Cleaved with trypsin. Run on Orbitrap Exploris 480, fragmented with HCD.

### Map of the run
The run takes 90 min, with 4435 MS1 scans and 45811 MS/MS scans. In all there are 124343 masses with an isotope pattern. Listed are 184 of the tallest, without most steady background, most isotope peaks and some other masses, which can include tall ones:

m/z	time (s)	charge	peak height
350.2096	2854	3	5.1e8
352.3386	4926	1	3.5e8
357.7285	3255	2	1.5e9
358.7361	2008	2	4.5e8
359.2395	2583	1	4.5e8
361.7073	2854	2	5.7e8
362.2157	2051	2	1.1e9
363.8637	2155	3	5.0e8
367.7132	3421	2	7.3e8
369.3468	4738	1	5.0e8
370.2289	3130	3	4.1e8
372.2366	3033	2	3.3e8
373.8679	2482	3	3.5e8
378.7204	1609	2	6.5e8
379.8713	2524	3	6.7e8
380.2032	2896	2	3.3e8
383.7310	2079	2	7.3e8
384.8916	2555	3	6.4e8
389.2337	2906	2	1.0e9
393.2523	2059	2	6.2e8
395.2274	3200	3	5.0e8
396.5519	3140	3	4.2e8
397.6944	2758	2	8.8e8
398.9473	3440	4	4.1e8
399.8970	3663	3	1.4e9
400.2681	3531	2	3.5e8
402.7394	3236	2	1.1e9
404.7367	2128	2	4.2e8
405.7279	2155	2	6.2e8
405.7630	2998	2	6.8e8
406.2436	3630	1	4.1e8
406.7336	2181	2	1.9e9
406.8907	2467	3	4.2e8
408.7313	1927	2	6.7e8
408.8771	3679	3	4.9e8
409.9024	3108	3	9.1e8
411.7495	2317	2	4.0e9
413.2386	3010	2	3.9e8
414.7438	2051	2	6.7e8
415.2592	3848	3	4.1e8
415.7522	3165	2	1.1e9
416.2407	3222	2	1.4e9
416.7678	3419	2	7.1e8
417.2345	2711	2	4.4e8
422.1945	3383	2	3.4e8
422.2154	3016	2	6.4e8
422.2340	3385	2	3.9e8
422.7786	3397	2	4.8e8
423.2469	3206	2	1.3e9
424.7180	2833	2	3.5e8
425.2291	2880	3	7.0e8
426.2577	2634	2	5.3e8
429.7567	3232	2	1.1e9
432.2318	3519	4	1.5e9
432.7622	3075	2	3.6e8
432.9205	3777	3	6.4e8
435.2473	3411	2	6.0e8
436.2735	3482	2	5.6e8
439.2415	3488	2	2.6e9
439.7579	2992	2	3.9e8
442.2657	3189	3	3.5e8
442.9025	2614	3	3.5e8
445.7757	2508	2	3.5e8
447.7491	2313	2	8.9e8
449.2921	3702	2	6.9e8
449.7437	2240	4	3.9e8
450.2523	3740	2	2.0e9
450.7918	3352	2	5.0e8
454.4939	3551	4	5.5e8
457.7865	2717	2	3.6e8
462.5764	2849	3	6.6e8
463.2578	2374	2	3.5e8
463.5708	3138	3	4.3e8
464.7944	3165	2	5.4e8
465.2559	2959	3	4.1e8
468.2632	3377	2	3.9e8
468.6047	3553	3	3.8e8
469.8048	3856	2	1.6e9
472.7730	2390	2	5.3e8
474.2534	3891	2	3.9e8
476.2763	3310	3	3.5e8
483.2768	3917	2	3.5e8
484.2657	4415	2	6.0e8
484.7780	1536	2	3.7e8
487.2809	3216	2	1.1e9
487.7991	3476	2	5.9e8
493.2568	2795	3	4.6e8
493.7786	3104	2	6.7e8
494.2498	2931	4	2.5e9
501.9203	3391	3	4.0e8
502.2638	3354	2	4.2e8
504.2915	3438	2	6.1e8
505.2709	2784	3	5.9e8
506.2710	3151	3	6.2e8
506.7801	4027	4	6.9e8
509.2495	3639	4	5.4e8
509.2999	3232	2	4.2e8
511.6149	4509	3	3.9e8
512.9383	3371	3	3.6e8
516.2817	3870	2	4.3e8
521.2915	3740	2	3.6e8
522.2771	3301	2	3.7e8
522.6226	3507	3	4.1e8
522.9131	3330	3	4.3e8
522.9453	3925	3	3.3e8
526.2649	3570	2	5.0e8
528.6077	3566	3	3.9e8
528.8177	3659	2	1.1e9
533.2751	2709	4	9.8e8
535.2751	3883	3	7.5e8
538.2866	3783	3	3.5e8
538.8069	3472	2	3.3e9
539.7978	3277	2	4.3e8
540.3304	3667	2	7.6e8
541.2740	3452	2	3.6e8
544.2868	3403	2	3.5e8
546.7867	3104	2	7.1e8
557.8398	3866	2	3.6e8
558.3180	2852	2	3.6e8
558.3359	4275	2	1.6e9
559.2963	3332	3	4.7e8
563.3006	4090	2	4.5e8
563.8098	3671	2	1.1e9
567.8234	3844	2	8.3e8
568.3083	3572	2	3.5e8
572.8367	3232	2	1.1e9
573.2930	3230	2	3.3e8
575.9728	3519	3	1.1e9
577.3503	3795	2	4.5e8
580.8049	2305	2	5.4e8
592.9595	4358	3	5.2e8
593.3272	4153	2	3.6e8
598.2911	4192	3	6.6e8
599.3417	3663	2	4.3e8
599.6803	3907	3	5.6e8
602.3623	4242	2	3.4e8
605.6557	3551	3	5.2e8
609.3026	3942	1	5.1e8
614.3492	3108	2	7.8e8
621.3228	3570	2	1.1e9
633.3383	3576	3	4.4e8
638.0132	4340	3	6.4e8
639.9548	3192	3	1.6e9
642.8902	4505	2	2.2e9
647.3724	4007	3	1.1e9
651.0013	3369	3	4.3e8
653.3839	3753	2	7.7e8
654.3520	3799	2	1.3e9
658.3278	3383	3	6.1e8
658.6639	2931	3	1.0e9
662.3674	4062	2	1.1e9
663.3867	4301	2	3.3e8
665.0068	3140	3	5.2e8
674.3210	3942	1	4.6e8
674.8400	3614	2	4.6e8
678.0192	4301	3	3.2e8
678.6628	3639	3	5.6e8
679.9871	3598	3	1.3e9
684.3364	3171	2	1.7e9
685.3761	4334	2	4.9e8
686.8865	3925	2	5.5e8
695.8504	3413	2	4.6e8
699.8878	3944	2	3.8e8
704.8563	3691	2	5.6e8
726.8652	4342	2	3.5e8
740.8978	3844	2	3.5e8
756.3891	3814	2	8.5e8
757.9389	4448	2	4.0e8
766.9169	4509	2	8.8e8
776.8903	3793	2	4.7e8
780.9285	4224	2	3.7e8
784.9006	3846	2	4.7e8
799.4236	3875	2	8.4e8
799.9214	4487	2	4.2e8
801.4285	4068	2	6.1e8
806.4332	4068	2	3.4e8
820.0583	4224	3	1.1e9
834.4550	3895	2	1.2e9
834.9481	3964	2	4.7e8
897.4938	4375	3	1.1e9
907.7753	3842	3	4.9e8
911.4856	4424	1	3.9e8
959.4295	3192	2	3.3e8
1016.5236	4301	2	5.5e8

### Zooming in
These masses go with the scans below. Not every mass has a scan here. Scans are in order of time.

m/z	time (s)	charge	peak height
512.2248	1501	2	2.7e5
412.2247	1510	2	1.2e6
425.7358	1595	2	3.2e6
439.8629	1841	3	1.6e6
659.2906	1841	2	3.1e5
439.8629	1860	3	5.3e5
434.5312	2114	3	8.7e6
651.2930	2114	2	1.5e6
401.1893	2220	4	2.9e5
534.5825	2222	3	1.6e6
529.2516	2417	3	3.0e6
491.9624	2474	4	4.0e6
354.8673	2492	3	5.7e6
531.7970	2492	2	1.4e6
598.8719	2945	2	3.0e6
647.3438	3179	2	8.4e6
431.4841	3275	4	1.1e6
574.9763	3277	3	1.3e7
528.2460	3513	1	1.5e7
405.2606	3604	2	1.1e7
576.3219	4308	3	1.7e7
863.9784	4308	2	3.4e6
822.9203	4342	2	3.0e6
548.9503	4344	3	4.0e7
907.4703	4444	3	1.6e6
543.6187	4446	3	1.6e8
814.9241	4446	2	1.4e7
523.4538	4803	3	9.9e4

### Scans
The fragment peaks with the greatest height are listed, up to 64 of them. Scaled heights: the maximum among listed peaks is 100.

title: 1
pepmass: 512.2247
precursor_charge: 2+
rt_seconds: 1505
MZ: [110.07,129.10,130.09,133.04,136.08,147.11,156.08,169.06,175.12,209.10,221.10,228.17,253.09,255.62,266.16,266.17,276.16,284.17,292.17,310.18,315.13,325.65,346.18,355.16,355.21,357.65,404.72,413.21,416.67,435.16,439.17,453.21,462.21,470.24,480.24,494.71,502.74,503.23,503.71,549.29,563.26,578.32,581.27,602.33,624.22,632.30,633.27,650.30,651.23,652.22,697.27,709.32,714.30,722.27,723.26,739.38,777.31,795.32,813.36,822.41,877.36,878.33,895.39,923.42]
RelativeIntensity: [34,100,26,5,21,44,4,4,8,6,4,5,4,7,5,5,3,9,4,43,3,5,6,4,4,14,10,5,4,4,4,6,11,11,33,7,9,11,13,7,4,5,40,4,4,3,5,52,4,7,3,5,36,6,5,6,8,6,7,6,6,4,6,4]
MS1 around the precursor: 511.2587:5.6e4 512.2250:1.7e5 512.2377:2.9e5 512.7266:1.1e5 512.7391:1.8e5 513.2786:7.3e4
Fragment matches:
147.11,y1 +K
284.17,y2 +H
355.21,y3 +A
549.29,y5 +GH
709.32,y6 +C[Carbamidomethyl]
355.16,y6^2+
895.39,y8 +GE
315.13,b3 +QGE
439.17,b8^2+
129.10,y1-18
130.09,y1-17
266.16,y2-18
169.06,b2-17
651.23,b6-18
652.22,b6-17
722.27,b7-18
723.26,b7-17
503.71,prec-17^2+
110.07,imm(H)
133.04,imm(C(cam))
Likeliest peptide: QGEC[Carbamidomethyl]GHAHK
Est. probability: 99%
Runners-up: none found

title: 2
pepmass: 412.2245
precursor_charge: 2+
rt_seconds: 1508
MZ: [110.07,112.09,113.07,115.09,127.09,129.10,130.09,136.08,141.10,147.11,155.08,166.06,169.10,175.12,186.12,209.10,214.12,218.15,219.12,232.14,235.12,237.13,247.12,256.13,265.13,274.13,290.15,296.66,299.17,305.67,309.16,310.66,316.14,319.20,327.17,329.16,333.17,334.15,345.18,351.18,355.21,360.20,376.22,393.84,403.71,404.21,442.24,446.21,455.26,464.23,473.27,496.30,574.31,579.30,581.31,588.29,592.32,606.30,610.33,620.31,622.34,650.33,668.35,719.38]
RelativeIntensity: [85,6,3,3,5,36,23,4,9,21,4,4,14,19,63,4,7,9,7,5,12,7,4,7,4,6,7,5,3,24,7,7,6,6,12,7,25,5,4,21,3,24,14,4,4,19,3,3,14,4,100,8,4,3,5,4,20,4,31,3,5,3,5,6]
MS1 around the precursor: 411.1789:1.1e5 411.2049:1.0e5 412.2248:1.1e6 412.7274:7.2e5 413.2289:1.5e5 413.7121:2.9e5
Fragment matches:
147.11,y1 +K
218.15,y2 +A
319.20,y3 +T
376.22,y4 +G
473.27,y5 +P
610.33,y6 +H
305.67,y6^2+
355.21,y7^2+ +V
214.12,b2 +NV
351.18,b3 +H
606.30,b6 +PGT
129.10,y1-18
130.09,y1-17
455.26,y5-18
592.32,y6-18
296.66,y6-18^2+
333.17,b3-18
334.15,b3-17
588.29,b6-18
186.12,a2
403.71,prec-17^2+
127.09,int PG-28
155.08,int PG
235.12,int HP
237.13,int VH
256.13,int PGT
327.17,int PGTA
110.07,imm(H)
Likeliest peptide: NVHPGTAK
Est. probability: 99%
Runners-up: none found

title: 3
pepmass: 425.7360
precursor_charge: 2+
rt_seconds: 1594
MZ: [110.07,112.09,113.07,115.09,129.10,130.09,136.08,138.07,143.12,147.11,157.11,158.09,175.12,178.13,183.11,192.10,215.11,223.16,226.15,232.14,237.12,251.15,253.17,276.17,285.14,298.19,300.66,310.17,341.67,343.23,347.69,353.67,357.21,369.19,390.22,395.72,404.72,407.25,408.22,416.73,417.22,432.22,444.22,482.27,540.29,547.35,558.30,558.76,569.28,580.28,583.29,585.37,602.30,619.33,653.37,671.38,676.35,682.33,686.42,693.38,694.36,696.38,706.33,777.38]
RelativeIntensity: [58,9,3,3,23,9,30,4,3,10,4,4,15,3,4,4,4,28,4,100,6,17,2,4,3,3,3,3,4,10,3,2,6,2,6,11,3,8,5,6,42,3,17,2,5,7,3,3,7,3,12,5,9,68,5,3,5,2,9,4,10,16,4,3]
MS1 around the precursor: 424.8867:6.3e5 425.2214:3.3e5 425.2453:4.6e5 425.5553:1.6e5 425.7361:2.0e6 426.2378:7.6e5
Fragment matches:
175.12,y1 +R
232.14,y2 +G
444.22,y4 +PD
300.66,y5^2+ +R
357.21,y6^2+ +I
251.15,b2 +HI
407.25,b3 +R
619.33,b5 +PD
310.17,b5^2+
676.35,b6 +G
157.11,y1-18
158.09,y1-17
215.11,y2-17
583.29,y5-17
696.38,y6-17
390.22,b3-17
602.30,b5-17
223.16,a2
416.73,prec-18^2+
417.22,prec-17^2+
369.19,int RPD
482.27,int IRPD
110.07,imm(H)
112.09,imm(R-17)
Likeliest peptide: HIRPDGR
Est. probability: 95%
Runners-up: none found

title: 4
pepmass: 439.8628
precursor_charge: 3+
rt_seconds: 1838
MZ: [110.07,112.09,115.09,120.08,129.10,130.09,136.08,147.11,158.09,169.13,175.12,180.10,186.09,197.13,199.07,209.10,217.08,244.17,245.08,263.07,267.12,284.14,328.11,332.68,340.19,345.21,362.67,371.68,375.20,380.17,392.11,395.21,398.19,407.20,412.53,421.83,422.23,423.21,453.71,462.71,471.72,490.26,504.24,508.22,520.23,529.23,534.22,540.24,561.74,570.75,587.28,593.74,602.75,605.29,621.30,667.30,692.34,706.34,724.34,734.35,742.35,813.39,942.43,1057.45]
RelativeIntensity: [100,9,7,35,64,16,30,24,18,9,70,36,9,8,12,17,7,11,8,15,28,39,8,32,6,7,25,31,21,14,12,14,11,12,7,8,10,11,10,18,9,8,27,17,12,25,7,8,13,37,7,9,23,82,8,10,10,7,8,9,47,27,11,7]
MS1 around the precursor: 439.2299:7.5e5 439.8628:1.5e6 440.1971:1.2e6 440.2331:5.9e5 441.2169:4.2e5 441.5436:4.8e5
Fragment matches:
175.12,y1 +R
375.20,y3 +AE
504.24,y4 +E
605.29,y5 +T
742.35,y6 +H
371.68,y6^2+
813.39,y7 +A
407.20,y7^2+
942.43,y8 +E
471.72,y8^2+
1057.45,y9 +D
529.23,y9^2+
602.75,y10^2+ +M[Oxidation]
158.09,y1-17
587.28,y5-18
724.34,y6-18
362.67,y6-18^2+
398.19,y7-18^2+
462.71,y8-18^2+
520.23,y9-18^2+
570.75,y10-64^2+
593.74,y10-18^2+
197.13,b2-64
209.10,int AH
217.08,int DE-28
245.08,int DE
263.07,int M[Oxidation]D
392.11,int M[Oxidation]DE
110.07,imm(H)
112.09,imm(R-17)
Likeliest peptide: IM[Oxidation]DEAHTEAER
Est. probability: 99%
Runners-up: none found

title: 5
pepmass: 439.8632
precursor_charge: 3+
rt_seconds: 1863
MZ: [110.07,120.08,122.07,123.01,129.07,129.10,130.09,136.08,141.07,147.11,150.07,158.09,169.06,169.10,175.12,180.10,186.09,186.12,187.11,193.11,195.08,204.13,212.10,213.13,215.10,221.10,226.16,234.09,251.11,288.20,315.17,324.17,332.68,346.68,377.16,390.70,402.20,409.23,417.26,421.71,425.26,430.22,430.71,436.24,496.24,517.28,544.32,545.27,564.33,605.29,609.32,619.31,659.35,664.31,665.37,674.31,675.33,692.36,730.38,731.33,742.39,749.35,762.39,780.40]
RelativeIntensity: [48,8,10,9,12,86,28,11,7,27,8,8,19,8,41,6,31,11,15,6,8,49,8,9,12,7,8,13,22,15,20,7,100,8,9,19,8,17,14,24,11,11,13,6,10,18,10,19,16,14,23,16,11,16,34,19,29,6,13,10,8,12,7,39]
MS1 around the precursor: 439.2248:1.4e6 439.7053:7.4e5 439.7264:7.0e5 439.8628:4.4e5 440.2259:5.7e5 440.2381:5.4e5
Fragment matches:
175.12,y1 +R
605.29,y5
158.09,y1-17
110.07,imm(H)
Likeliest peptide: IM[Oxidation]DEAHTEAER
Est. probability: 60%
Runners-up: none found

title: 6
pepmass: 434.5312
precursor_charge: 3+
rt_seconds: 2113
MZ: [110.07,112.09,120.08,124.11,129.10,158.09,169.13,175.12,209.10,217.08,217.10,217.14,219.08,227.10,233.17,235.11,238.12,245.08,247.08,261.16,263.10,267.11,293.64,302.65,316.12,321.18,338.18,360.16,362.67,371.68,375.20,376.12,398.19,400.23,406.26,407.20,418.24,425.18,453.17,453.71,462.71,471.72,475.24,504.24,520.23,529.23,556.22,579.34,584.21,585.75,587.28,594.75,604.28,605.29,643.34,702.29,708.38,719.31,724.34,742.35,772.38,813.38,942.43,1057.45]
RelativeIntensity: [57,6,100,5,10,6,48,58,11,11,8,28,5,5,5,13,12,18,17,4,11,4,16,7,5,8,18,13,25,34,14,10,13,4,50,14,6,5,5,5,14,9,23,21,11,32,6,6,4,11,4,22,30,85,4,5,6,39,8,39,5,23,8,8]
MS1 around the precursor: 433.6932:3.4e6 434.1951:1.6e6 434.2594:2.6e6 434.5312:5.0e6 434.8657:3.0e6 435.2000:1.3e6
Compared with scan 4, this peptide measures about 15.99 Da lighter. Shared peaks include that scan's y6, y6^2+, y7, y7^2+, y8, y8^2+, y9 and y9^2+. Moved by the same mass, divided by the ion's charge: scan 4's y10^2+ to 594.75.
Fragment matches:
175.12,y1 +R
375.20,y3 +AE
504.24,y4 +E
605.29,y5 +T
742.35,y6 +H
371.68,y6^2+
813.38,y7 +A
407.20,y7^2+
942.43,y8 +E
471.72,y8^2+
1057.45,y9 +D
529.23,y9^2+
594.75,y10^2+ +M
360.16,b3 +IMD
158.09,y1-17
587.28,y5-18
724.34,y6-18
362.67,y6-18^2+
398.19,y7-18^2+
462.71,y8-18^2+
520.23,y9-18^2+
585.75,y10-18^2+
217.14,a2
209.10,int AH
217.08,int DE-28
219.08,int MD-28
245.08,int DE
247.08,int MD
316.12,int DEA
376.12,int MDE
453.17,int DEAH
110.07,imm(H)
112.09,imm(R-17)
Likeliest peptide: IMDEAHTEAER
Est. probability: 99%
Runners-up: none found

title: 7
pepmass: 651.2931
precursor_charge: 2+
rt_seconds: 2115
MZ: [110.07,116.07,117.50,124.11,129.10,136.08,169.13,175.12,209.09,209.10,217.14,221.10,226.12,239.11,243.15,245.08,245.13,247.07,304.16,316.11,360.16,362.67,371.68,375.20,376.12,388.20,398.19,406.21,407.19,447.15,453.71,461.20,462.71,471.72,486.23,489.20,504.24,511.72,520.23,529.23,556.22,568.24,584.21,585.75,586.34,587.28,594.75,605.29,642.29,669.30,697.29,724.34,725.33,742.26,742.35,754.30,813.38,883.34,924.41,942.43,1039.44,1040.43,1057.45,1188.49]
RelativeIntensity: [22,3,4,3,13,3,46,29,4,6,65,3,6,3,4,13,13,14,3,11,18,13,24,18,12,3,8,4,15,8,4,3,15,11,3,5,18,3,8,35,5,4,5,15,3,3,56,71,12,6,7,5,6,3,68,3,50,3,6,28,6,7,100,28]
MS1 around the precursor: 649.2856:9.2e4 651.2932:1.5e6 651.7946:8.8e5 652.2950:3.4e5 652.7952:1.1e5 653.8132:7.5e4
Same neutral mass as scan 6, in a different charge state and at about the same time. Recurring here: scan 6's y6^2+, y7, y7^2+, y8, y8^2+, y9, y9^2+ and y10^2+.
Fragment matches:
175.12,y1 +R
304.16,y2 +E
375.20,y3 +A
504.24,y4 +E
605.29,y5 +T
742.35,y6 +H
371.68,y6^2+
813.38,y7 +A
407.19,y7^2+
942.43,y8 +E
471.72,y8^2+
1057.45,y9 +D
529.23,y9^2+
1188.49,y10 +M
594.75,y10^2+
245.13,b2 +IM
360.16,b3 +D
489.20,b4 +E
697.29,b6 +AH
486.23,y4-18
587.28,y5-18
724.34,y6-18
362.67,y6-18^2+
398.19,y7-18^2+
924.41,y8-18
462.71,y8-18^2+
1039.44,y9-18
1040.43,y9-17
520.23,y9-18^2+
585.75,y10-18^2+
217.14,a2
461.20,a4
669.30,a6
642.29,prec-18^2+
209.10,int AH
221.10,int HT-18
239.11,int HT
245.08,int DE
247.07,int MD
316.11,int DEA
376.12,int MDE
447.15,int MDEA
110.07,imm(H)
Likeliest peptide: IMDEAHTEAER
Est. probability: 99%
Runners-up: none found

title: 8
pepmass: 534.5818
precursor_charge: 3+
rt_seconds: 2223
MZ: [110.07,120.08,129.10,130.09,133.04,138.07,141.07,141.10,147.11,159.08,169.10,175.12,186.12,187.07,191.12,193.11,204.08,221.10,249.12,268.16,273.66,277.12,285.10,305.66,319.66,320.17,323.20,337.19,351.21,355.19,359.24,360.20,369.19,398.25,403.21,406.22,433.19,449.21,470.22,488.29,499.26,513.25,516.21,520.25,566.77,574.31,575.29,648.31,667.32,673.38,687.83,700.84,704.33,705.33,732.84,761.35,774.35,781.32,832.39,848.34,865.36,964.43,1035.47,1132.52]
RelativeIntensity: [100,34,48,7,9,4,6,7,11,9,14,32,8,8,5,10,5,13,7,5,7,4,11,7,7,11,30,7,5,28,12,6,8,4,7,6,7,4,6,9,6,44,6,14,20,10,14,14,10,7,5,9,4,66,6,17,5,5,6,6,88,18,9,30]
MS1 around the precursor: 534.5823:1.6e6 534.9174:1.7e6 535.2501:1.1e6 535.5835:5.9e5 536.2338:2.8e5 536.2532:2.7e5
Fragment matches:
175.12,y1 +R
359.24,y3 +AL
488.29,y4 +E
648.31,y5 +C[Carbamidomethyl]
705.33,y6 +G
865.36,y7 +C[Carbamidomethyl]
433.19,y7^2+
964.43,y8 +V
1035.47,y9 +A
1132.52,y10 +P
566.77,y10^2+
732.84,y13^2+ +M[Oxidation]GK
285.10,b2 +HM[Oxidation]
470.22,b4 +GK
319.66,b6^2+ +PA
369.19,b7^2+ +V
449.21,b8^2+ +C[Carbamidomethyl]
848.34,y7-17
700.84,y13-64^2+
221.10,b2-64
406.22,b4-64
574.31,b6-64
673.38,b7-64
513.25,prec-64^3+
141.10,int PA-28
169.10,int PA
186.12,int GK
110.07,imm(H)
133.04,imm(C(cam))
Likeliest peptide: HM[Oxidation]GKPAVC[Carbamidomethyl]GC[Carbamidomethyl]EALR
Est. probability: 99%
Runners-up: none found

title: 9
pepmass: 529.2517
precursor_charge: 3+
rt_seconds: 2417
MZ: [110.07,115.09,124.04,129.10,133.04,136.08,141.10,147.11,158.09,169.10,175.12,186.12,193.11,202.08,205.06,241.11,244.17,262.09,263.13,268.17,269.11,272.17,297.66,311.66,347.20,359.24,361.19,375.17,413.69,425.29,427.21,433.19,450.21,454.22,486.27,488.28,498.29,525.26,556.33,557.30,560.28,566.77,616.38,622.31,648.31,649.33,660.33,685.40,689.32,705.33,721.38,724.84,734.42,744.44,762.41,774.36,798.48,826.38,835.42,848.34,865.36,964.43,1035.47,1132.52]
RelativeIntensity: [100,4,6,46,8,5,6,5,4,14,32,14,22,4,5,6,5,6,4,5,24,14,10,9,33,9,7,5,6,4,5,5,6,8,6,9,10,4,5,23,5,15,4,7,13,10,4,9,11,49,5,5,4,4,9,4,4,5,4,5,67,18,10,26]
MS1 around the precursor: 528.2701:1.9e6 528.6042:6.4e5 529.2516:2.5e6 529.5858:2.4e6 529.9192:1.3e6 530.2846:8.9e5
Relative to scan 8, this peptide measures about 15.99 Da lighter. Shared peaks include that scan's y5, y6, y7, y7^2+, y8, y9, y10 and y10^2+. Moved by the same mass, divided by the ion's charge: scan 8's b2 to 269.11, b4 to 454.22, b6^2+ to 311.66, b7^2+ to 361.19, y13^2+ to 724.84.
Fragment matches:
175.12,y1 +R
359.24,y3 +AL
488.28,y4 +E
648.31,y5 +C[Carbamidomethyl]
705.33,y6 +G
865.36,y7 +C[Carbamidomethyl]
433.19,y7^2+
964.43,y8 +V
1035.47,y9 +A
1132.52,y10 +P
566.77,y10^2+
724.84,y13^2+ +MGK
269.11,b2 +HM
454.22,b4 +GK
622.31,b6 +PA
311.66,b6^2+
721.38,b7 +V
361.19,b7^2+
158.09,y1-17
848.34,y7-17
241.11,a2
141.10,int PA-28
169.10,int PA
186.12,int GK
268.17,int PAV
110.07,imm(H)
133.04,imm(C(cam))
Likeliest peptide: HMGKPAVC[Carbamidomethyl]GC[Carbamidomethyl]EALR
Est. probability: 99%
Runners-up: none found
Likely also present: LRTDYIHEQQER (3+), giving b4 486.27, y4 560.28, b5 649.33, y5 689.32, b6 762.41, y6 826.38

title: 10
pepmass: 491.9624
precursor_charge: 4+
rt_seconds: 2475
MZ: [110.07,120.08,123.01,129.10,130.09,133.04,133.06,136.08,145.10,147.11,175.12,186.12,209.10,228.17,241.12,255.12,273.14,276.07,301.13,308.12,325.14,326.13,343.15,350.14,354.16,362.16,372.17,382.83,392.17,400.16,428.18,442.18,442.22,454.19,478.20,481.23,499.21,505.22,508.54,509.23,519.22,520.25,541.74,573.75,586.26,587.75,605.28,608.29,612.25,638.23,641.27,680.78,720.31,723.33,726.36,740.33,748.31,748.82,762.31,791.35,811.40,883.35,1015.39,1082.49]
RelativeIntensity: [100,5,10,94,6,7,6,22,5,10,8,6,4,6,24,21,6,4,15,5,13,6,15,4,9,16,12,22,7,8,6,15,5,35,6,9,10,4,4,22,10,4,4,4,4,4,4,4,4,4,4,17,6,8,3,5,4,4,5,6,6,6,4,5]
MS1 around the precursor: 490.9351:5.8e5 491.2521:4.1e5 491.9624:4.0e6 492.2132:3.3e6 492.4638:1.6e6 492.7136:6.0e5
Fragment matches: nothing assigned
Likeliest peptide: unassigned

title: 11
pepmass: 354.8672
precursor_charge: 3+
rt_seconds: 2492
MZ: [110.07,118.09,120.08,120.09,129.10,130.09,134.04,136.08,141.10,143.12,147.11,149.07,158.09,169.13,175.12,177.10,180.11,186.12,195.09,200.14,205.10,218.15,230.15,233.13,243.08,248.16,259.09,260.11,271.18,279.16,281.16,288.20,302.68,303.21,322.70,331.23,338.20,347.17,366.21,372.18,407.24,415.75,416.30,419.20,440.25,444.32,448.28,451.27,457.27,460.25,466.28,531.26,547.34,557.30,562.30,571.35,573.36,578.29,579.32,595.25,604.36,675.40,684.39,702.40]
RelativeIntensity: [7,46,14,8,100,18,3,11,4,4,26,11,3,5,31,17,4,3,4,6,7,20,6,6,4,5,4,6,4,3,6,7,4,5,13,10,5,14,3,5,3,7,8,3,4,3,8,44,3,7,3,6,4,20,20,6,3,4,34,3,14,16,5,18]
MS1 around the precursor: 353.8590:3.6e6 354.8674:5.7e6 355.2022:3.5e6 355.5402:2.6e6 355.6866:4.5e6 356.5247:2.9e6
Fragment matches:
147.11,y1 +K
218.15,y2 +A
331.23,y3 +L
444.32,y4 +L
573.36,y5 +E
702.40,y6 +E
415.75,y7^2+ +K
466.28,y8^2+ +T
129.10,y1-18
130.09,y1-17
200.14,y2-18
684.39,y6-18
407.24,y7-17^2+
457.27,y8-18^2+
Likeliest peptide: MTKEELLAK
Est. probability: 99%
Runners-up: none found

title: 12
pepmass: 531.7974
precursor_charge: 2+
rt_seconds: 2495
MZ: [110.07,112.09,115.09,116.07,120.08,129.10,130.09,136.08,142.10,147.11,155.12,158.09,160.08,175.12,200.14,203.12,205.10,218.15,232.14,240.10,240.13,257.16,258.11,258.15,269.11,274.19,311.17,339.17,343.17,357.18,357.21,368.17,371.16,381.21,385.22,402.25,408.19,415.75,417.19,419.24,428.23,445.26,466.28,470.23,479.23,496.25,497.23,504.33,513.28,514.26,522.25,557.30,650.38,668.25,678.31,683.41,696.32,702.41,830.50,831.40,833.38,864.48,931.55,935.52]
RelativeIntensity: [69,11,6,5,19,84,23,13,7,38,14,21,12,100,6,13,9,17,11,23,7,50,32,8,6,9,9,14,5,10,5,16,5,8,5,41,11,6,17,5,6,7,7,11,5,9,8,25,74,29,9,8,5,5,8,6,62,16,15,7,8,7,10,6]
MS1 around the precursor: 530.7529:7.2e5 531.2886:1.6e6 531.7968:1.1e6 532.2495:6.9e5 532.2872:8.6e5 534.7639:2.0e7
Same neutral mass as scan 11, at another charge and at about the same time. Shared peaks include that scan's y1, y2, y6, y7^2+ and y8^2+.
Fragment matches:
147.11,y1 +K
218.15,y2 +A
702.41,y6
830.50,y7 +K
415.75,y7^2+
931.55,y8 +T
466.28,y8^2+
129.10,y1-18
130.09,y1-17
200.14,y2-18
205.10,a2
Likeliest peptide: MTKEELLAK
Est. probability: 90%
Runners-up: none found

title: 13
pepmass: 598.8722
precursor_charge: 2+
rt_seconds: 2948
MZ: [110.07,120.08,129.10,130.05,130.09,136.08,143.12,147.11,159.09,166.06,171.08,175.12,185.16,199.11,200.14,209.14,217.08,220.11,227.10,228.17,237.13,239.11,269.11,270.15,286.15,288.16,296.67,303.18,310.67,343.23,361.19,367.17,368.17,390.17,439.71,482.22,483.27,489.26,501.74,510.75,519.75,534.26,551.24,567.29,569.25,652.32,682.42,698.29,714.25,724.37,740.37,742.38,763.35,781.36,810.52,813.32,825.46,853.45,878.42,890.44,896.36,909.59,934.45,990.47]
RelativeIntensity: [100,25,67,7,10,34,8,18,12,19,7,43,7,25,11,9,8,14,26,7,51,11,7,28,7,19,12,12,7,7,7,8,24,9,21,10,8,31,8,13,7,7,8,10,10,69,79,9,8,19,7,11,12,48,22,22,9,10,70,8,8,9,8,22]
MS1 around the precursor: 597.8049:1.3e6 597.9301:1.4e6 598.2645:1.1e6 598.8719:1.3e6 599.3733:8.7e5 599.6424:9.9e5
Fragment matches:
175.12,y1 +R
682.42,y6
810.52,y7 +K
909.59,y8 +V
288.16,b3 +SSL
270.15,b3-18
Likeliest peptide: SSLVKPIVTPR
Est. probability: 65%
Runners-up: none found
Likely also present: VHMNSEDTPEYWQR (3+), giving b2 237.13, y2 303.18, b3 368.17, b4 482.22, y3 489.26, b5 569.25, y4 652.32, b6 698.29, y5 781.36, b7 813.32, y6 878.42

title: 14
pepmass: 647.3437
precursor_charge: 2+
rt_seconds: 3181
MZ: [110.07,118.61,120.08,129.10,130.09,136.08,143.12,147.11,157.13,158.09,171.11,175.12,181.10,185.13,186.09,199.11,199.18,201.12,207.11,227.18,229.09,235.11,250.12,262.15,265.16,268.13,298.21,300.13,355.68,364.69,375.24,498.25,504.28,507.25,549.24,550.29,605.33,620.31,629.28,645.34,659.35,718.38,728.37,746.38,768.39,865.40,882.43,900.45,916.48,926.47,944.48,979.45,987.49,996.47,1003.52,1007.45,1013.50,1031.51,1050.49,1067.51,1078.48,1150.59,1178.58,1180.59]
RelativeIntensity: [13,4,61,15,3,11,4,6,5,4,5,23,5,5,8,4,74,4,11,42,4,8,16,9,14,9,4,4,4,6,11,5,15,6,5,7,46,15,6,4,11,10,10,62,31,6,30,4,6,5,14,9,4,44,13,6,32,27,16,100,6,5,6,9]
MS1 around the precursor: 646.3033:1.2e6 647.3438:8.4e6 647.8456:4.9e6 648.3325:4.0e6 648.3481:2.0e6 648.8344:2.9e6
Fragment matches:
175.12,y1 +R
262.15,y2 +S
375.24,y3 +L
504.28,y4 +E
605.33,y5 +T
768.39,y6 +Y
882.43,y7 +N
996.47,y8 +N
1067.51,y9 +A
1180.59,y10 +L
227.18,b2 +LL
298.21,b3 +A
158.09,y1-17
865.40,y7-17
979.45,y8-17
1050.49,y9-17
199.18,a2
157.13,int LA-28
185.13,int LA
186.09,int AN
201.12,int LS
229.09,int NN
300.13,int ANN
136.08,imm(Y)
Likeliest peptide: LLANNYTELSR
Est. probability: 99%
Runners-up: none found

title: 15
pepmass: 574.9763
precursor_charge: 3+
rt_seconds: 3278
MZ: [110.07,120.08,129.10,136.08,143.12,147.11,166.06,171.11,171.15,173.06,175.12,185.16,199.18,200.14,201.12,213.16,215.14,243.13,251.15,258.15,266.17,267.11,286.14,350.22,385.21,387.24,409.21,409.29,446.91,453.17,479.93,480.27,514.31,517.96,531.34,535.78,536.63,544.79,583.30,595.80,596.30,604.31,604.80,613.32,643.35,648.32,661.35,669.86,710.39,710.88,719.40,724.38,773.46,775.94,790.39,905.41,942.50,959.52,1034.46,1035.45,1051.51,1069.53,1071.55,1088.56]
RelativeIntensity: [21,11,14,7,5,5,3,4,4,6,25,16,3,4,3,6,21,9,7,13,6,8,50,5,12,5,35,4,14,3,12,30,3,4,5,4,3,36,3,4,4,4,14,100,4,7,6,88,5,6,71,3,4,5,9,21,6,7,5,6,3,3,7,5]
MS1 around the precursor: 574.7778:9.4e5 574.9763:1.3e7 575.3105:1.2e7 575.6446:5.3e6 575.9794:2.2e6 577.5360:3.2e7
Fragment matches:
175.12,y1 +R
531.34,y4 +SLR
266.17,y4^2+
773.46,y6 +LE
387.24,y6^2+
959.52,y8 +GE
480.27,y8^2+
1088.56,y9 +E
544.79,y9^2+
613.32,y10^2+ +H
669.86,y11^2+ +I
719.40,y12^2+ +V
479.93,y12^3+
775.94,y13^2+ +I
536.63,y14^3+ +G
173.06,b2 +DG
286.14,b3 +I
385.21,b4 +V
514.31,y4-17
643.35,y5-17
942.50,y8-17
1071.55,y9-17
535.78,y9-18^2+
604.31,y10-18^2+
604.80,y10-17^2+
661.35,y11-17^2+
710.39,y12-18^2+
710.88,y12-17^2+
258.15,a3
143.12,int GI-28
171.11,int GI
185.16,int IV-28
201.12,int SL
213.16,int IV
215.14,int EL-28
243.13,int EL
251.15,int IH
267.11,int HE
350.22,int VIH
453.17,int HEGE
110.07,imm(H)
Likeliest peptide: DGIVIHEGELESLRR
Est. probability: 99%
Runners-up: none found

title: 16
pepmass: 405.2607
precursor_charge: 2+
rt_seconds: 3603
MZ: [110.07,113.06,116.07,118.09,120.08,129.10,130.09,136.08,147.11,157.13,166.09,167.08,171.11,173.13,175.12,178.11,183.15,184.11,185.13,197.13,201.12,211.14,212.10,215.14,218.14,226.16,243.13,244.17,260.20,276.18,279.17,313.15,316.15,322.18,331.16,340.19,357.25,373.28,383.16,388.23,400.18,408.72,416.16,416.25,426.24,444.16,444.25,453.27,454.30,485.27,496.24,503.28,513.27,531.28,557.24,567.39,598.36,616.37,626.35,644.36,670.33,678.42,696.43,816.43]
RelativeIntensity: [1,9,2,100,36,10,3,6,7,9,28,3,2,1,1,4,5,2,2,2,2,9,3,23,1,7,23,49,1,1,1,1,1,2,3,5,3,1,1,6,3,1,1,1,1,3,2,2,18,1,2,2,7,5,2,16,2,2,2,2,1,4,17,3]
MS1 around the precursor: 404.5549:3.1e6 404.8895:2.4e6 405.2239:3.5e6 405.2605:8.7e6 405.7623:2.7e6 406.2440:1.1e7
Fragment matches:
260.20,y2 +KL
357.25,y3 +P
696.43,y6 +PLE
211.14,b2 +IP
453.27,b4 +LE
678.42,b6 +PK
183.15,a2
Likeliest peptide: IPLEPKL
Est. probability: 60%
Runners-up: none found

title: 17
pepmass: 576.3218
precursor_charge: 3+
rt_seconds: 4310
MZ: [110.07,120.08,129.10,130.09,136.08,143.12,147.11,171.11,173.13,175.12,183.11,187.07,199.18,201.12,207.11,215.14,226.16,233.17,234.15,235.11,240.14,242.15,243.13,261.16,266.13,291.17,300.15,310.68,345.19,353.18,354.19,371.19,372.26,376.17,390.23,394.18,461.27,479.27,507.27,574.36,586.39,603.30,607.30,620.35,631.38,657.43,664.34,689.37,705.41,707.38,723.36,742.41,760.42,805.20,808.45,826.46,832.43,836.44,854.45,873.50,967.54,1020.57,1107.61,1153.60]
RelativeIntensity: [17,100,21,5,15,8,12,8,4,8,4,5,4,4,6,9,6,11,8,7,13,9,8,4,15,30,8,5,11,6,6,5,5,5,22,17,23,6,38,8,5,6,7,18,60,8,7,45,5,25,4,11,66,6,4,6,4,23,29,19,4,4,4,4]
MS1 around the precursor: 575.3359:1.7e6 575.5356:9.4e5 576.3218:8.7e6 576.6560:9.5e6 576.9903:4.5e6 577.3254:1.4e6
Fragment matches:
147.11,y1 +K
234.15,y2 +S
291.17,y3 +G
390.23,y4 +V
461.27,y5 +A
574.36,y6 +L
631.38,y7 +G
760.42,y8 +E
873.50,y9 +I
1020.57,y10 +F
1107.61,y11 +S
266.13,b2 +HQ
394.18,b3 +Q
507.27,b4 +I
620.35,b5 +L
310.68,b5^2+
707.38,b6 +S
354.19,b6^2+
854.45,b7 +F
967.54,b8 +I
1153.60,b10 +EG
129.10,y1-18
130.09,y1-17
742.41,y8-18
376.17,b3-18
689.37,b6-18
345.19,b6-18^2+
836.44,b7-18
479.27,a4
826.46,a7
143.12,int GL-28
171.11,int GL
173.13,int LS-28
183.11,int LS-18
187.07,int EG
201.12,int LS
207.11,int SF-28
215.14,int IE-28
233.17,int FI-28
235.11,int SF
242.15,int QI
243.13,int IE
261.16,int FI
300.15,int IEG
371.19,int EGLA
110.07,imm(H)
120.08,imm(F)
Likeliest peptide: HQQILSFIEGLAVGSK
Est. probability: 99%
Runners-up: none found

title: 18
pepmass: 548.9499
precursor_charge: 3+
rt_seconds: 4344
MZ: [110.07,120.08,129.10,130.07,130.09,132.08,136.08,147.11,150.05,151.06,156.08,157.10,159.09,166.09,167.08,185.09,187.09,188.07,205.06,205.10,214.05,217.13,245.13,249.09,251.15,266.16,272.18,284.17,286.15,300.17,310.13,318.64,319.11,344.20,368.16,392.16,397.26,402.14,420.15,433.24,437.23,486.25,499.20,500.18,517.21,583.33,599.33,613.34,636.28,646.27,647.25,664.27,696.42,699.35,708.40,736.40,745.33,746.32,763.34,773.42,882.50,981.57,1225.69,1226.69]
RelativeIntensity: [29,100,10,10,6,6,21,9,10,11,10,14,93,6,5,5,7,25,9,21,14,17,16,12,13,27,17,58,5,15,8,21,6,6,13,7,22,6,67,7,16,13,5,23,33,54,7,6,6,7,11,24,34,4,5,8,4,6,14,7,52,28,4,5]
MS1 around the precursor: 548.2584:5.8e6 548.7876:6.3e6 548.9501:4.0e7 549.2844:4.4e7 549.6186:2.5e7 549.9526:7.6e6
Fragment matches:
147.11,y1 +K
284.17,y2 +H
397.26,y3 +L
583.33,y4 +W
696.42,y5 +I
882.50,y6 +W
981.57,y7 +V
1225.69,y9 +PF
613.34,y9^2+
249.09,b2 +TM[Oxidation]
420.15,b4 +GN
517.21,b5 +P
664.27,b6 +F
763.34,b7 +V
129.10,y1-18
130.09,y1-17
266.16,y2-18
433.24,y6-17^2+
185.09,b2-64
402.14,b4-18
499.20,b5-18
500.18,b5-17
646.27,b6-18
647.25,b6-17
699.35,b7-64
745.33,b7-18
746.32,b7-17
392.16,a4
636.28,a6
205.06,int M[Oxidation]G
217.13,int PF-28
245.13,int PF
251.15,int LH
272.18,int WI-28
286.15,int VW
300.17,int WI
319.11,int M[Oxidation]GN
344.20,int PFV
437.23,int WLH
486.25,int WIW
599.33,int WIWL
110.07,imm(H)
120.08,imm(F)
159.09,imm(W)
1226.69,y9 iso1
Likeliest peptide: TM[Oxidation]GNPFVWIWLHK
Est. probability: 99%
Runners-up: none found

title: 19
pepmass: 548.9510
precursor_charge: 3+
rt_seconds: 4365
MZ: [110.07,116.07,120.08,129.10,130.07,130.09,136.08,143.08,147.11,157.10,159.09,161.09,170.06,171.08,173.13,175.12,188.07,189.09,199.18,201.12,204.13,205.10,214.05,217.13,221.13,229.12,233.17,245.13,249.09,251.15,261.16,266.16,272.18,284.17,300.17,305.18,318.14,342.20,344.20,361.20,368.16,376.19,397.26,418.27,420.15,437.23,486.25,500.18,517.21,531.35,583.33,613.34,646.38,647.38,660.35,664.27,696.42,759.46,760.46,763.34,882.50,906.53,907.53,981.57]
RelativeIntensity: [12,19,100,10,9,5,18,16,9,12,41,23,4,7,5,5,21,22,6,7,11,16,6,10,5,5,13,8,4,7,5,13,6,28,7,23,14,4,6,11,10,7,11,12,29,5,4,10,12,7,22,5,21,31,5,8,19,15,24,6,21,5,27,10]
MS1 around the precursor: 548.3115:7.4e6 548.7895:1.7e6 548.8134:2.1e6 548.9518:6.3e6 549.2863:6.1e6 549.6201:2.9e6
Same precursor as scan 18 and at about the same time. Recurring here: that scan's y1, y2, y3, y4, y5, y6, y7 and y9^2+.
Fragment matches:
147.11,y1 +K
284.17,y2 +H
397.26,y3 +L
583.33,y4 +W
696.42,y5 +I
882.50,y6 +W
981.57,y7 +V
613.34,y9^2+ +PF
249.09,b2 +TM[Oxidation]
420.15,b4 +GN
517.21,b5 +P
664.27,b6 +F
763.34,b7 +V
129.10,y1-18
130.09,y1-17
266.16,y2-18
500.18,b5-17
217.13,int PF-28
245.13,int PF
251.15,int LH
272.18,int WI-28
300.17,int WI
344.20,int PFV
437.23,int WLH
486.25,int WIW
110.07,imm(H)
120.08,imm(F)
159.09,imm(W)
Likeliest peptide: TM[Oxidation]GNPFVWIWLHK
Est. probability: 99%
Runners-up: none found
Likely also present: STFLDIITGK (2+), giving b2 189.09, y2 204.13, y3 305.18, y4 418.27, y5 531.35, y6 646.38, y7 759.46, y8 906.53

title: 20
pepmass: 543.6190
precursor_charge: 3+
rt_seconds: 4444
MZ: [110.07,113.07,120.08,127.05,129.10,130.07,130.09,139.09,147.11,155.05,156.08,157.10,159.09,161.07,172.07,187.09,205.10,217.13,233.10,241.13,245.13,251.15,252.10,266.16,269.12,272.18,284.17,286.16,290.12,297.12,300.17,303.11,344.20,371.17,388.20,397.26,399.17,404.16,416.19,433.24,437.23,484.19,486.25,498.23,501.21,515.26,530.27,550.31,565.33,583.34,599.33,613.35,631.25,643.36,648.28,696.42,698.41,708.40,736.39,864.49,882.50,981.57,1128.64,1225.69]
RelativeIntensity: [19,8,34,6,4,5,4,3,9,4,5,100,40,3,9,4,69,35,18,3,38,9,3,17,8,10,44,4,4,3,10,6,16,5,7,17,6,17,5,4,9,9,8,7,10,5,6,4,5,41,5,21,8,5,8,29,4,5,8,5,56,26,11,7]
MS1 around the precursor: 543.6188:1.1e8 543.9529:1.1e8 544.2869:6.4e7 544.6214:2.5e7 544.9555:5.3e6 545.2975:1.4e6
Against scan 18, the neutral mass is about 15.99 Da lighter. Shared peaks include scan 18's y2, y3, y4, y5, y6, y7, y9 and y9^2+. Moved by the same mass: that scan's b2 to 233.10, b4 to 404.16, b5 to 501.21, b6 to 648.28.
Fragment matches:
147.11,y1 +K
284.17,y2 +H
397.26,y3 +L
583.34,y4 +W
696.42,y5 +I
882.50,y6 +W
981.57,y7 +V
1128.64,y8 +F
1225.69,y9 +P
613.35,y9^2+
233.10,b2 +TM
290.12,b3 +G
404.16,b4 +N
501.21,b5 +P
648.28,b6 +F
129.10,y1-18
130.09,y1-17
266.16,y2-18
565.33,y4-18
433.24,y6-17^2+
484.19,b5-17
631.25,b6-17
205.10,a2
172.07,int GN
217.13,int PF-28
245.13,int PF
251.15,int LH
269.12,int GNP
272.18,int WI-28
286.16,int VW
300.17,int WI
303.11,int MGN
344.20,int PFV
416.19,int GNPF
437.23,int WLH
486.25,int WIW
530.27,int PFVW
550.31,int IWLH
599.33,int WIWL
643.36,int PFVWI
110.07,imm(H)
120.08,imm(F)
159.09,imm(W)
Likeliest peptide: TMGNPFVWIWLHK
Est. probability: 99%
Runners-up: none found

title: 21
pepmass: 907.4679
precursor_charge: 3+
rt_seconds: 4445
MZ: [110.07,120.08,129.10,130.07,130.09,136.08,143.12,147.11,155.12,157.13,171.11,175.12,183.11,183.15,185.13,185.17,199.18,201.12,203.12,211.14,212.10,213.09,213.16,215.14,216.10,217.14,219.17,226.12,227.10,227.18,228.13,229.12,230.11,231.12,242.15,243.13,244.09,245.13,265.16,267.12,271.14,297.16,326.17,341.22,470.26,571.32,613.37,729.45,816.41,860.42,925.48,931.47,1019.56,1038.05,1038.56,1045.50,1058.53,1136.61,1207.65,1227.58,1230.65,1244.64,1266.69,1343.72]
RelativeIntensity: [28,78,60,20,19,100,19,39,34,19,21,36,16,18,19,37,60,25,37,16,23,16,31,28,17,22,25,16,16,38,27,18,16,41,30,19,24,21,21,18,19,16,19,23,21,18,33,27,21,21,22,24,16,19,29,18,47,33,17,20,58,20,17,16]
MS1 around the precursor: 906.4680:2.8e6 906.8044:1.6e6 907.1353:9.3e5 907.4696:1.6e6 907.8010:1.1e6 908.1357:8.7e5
Fragment matches:
175.12,y1 +R
571.32,y5
1058.53,y9
171.11,b2 +VA
143.12,a2
120.08,imm(F)
Likeliest peptide: VANVNEVIAPELEGLNPFDQPAIDR
Est. probability: 55%
Runners-up: none found

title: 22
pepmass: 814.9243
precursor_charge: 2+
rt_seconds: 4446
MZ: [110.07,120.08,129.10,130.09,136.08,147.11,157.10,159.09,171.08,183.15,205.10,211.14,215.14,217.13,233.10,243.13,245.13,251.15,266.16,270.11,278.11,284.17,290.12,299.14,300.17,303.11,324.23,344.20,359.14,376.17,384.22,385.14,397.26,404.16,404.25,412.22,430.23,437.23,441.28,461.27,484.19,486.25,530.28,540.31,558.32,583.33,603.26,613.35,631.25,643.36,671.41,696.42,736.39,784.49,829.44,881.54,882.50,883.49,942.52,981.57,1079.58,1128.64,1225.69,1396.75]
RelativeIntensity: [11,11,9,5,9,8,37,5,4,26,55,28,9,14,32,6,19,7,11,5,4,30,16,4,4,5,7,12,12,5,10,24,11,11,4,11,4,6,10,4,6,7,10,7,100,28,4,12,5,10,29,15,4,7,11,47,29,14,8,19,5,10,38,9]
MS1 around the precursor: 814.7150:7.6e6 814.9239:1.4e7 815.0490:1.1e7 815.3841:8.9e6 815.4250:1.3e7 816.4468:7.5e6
Same neutral mass as scan 20, at another charge and at about the same time. Shared peaks include that scan's y3, y4, y5, y6, y7, y8, y9 and y9^2+.
Fragment matches:
147.11,y1 +K
284.17,y2 +H
397.26,y3 +L
583.33,y4 +W
696.42,y5 +I
882.50,y6 +W
981.57,y7 +V
1128.64,y8 +F
1225.69,y9 +P
613.35,y9^2+
1396.75,y11 +GN
233.10,b2 +TM
290.12,b3 +G
404.16,b4 +N
129.10,y1-18
130.09,y1-17
266.16,y2-18
484.19,b5-17
631.25,b6-17
205.10,a2
376.17,a4
303.11,int MGN
344.20,int PFV
437.23,int WLH
486.25,int WIW
530.28,int PFVW
643.36,int PFVWI
829.44,int PFVWIW
110.07,imm(H)
120.08,imm(F)
159.09,imm(W)
Likeliest peptide: TMGNPFVWIWLHK
Est. probability: 99%
Runners-up: none found

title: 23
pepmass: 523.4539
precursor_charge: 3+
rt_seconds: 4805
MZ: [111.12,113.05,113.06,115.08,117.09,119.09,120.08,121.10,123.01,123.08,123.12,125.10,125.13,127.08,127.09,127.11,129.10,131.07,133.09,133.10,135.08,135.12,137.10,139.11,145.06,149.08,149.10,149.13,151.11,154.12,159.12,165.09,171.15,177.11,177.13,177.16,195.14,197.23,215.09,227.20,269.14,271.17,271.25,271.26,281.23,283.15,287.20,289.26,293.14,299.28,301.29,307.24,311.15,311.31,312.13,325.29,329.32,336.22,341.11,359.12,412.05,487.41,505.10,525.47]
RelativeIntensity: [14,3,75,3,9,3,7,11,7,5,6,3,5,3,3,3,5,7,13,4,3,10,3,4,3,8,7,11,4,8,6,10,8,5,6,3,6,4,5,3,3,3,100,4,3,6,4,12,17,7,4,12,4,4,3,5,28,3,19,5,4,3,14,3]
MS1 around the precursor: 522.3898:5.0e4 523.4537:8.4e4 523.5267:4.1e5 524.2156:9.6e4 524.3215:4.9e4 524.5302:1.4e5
Fragment matches: nothing assigned
Likeliest peptide: no confident match

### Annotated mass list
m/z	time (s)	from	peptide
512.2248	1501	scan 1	QGEC[Carbamidomethyl]GHAHK
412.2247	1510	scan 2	NVHPGTAK
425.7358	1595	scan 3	HIRPDGR
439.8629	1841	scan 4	IM[Oxidation]DEAHTEAER
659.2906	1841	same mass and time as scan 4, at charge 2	IM[Oxidation]DEAHTEAER
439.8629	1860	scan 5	IM[Oxidation]DEAHTEAER (uncertain)
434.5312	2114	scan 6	IMDEAHTEAER
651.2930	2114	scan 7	IMDEAHTEAER
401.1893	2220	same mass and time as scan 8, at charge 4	HM[Oxidation]GKPAVC[Carbamidomethyl]GC[Carbamidomethyl]EALR
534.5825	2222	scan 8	HM[Oxidation]GKPAVC[Carbamidomethyl]GC[Carbamidomethyl]EALR
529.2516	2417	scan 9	HMGKPAVC[Carbamidomethyl]GC[Carbamidomethyl]EALR
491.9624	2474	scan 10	unlabelled
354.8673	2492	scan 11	MTKEELLAK
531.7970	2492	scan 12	MTKEELLAK
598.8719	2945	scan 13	SSLVKPIVTPR (uncertain)
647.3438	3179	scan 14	LLANNYTELSR
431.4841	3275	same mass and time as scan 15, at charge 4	DGIVIHEGELESLRR
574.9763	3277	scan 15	DGIVIHEGELESLRR
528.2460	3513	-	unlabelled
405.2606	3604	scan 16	IPLEPKL (uncertain)
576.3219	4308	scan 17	HQQILSFIEGLAVGSK
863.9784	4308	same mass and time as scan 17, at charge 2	HQQILSFIEGLAVGSK
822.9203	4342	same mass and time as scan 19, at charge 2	TM[Oxidation]GNPFVWIWLHK
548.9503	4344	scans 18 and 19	TM[Oxidation]GNPFVWIWLHK
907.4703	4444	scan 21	VANVNEVIAPELEGLNPFDQPAIDR (uncertain)
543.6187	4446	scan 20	TMGNPFVWIWLHK
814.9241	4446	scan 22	TMGNPFVWIWLHK
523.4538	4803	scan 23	unlabelled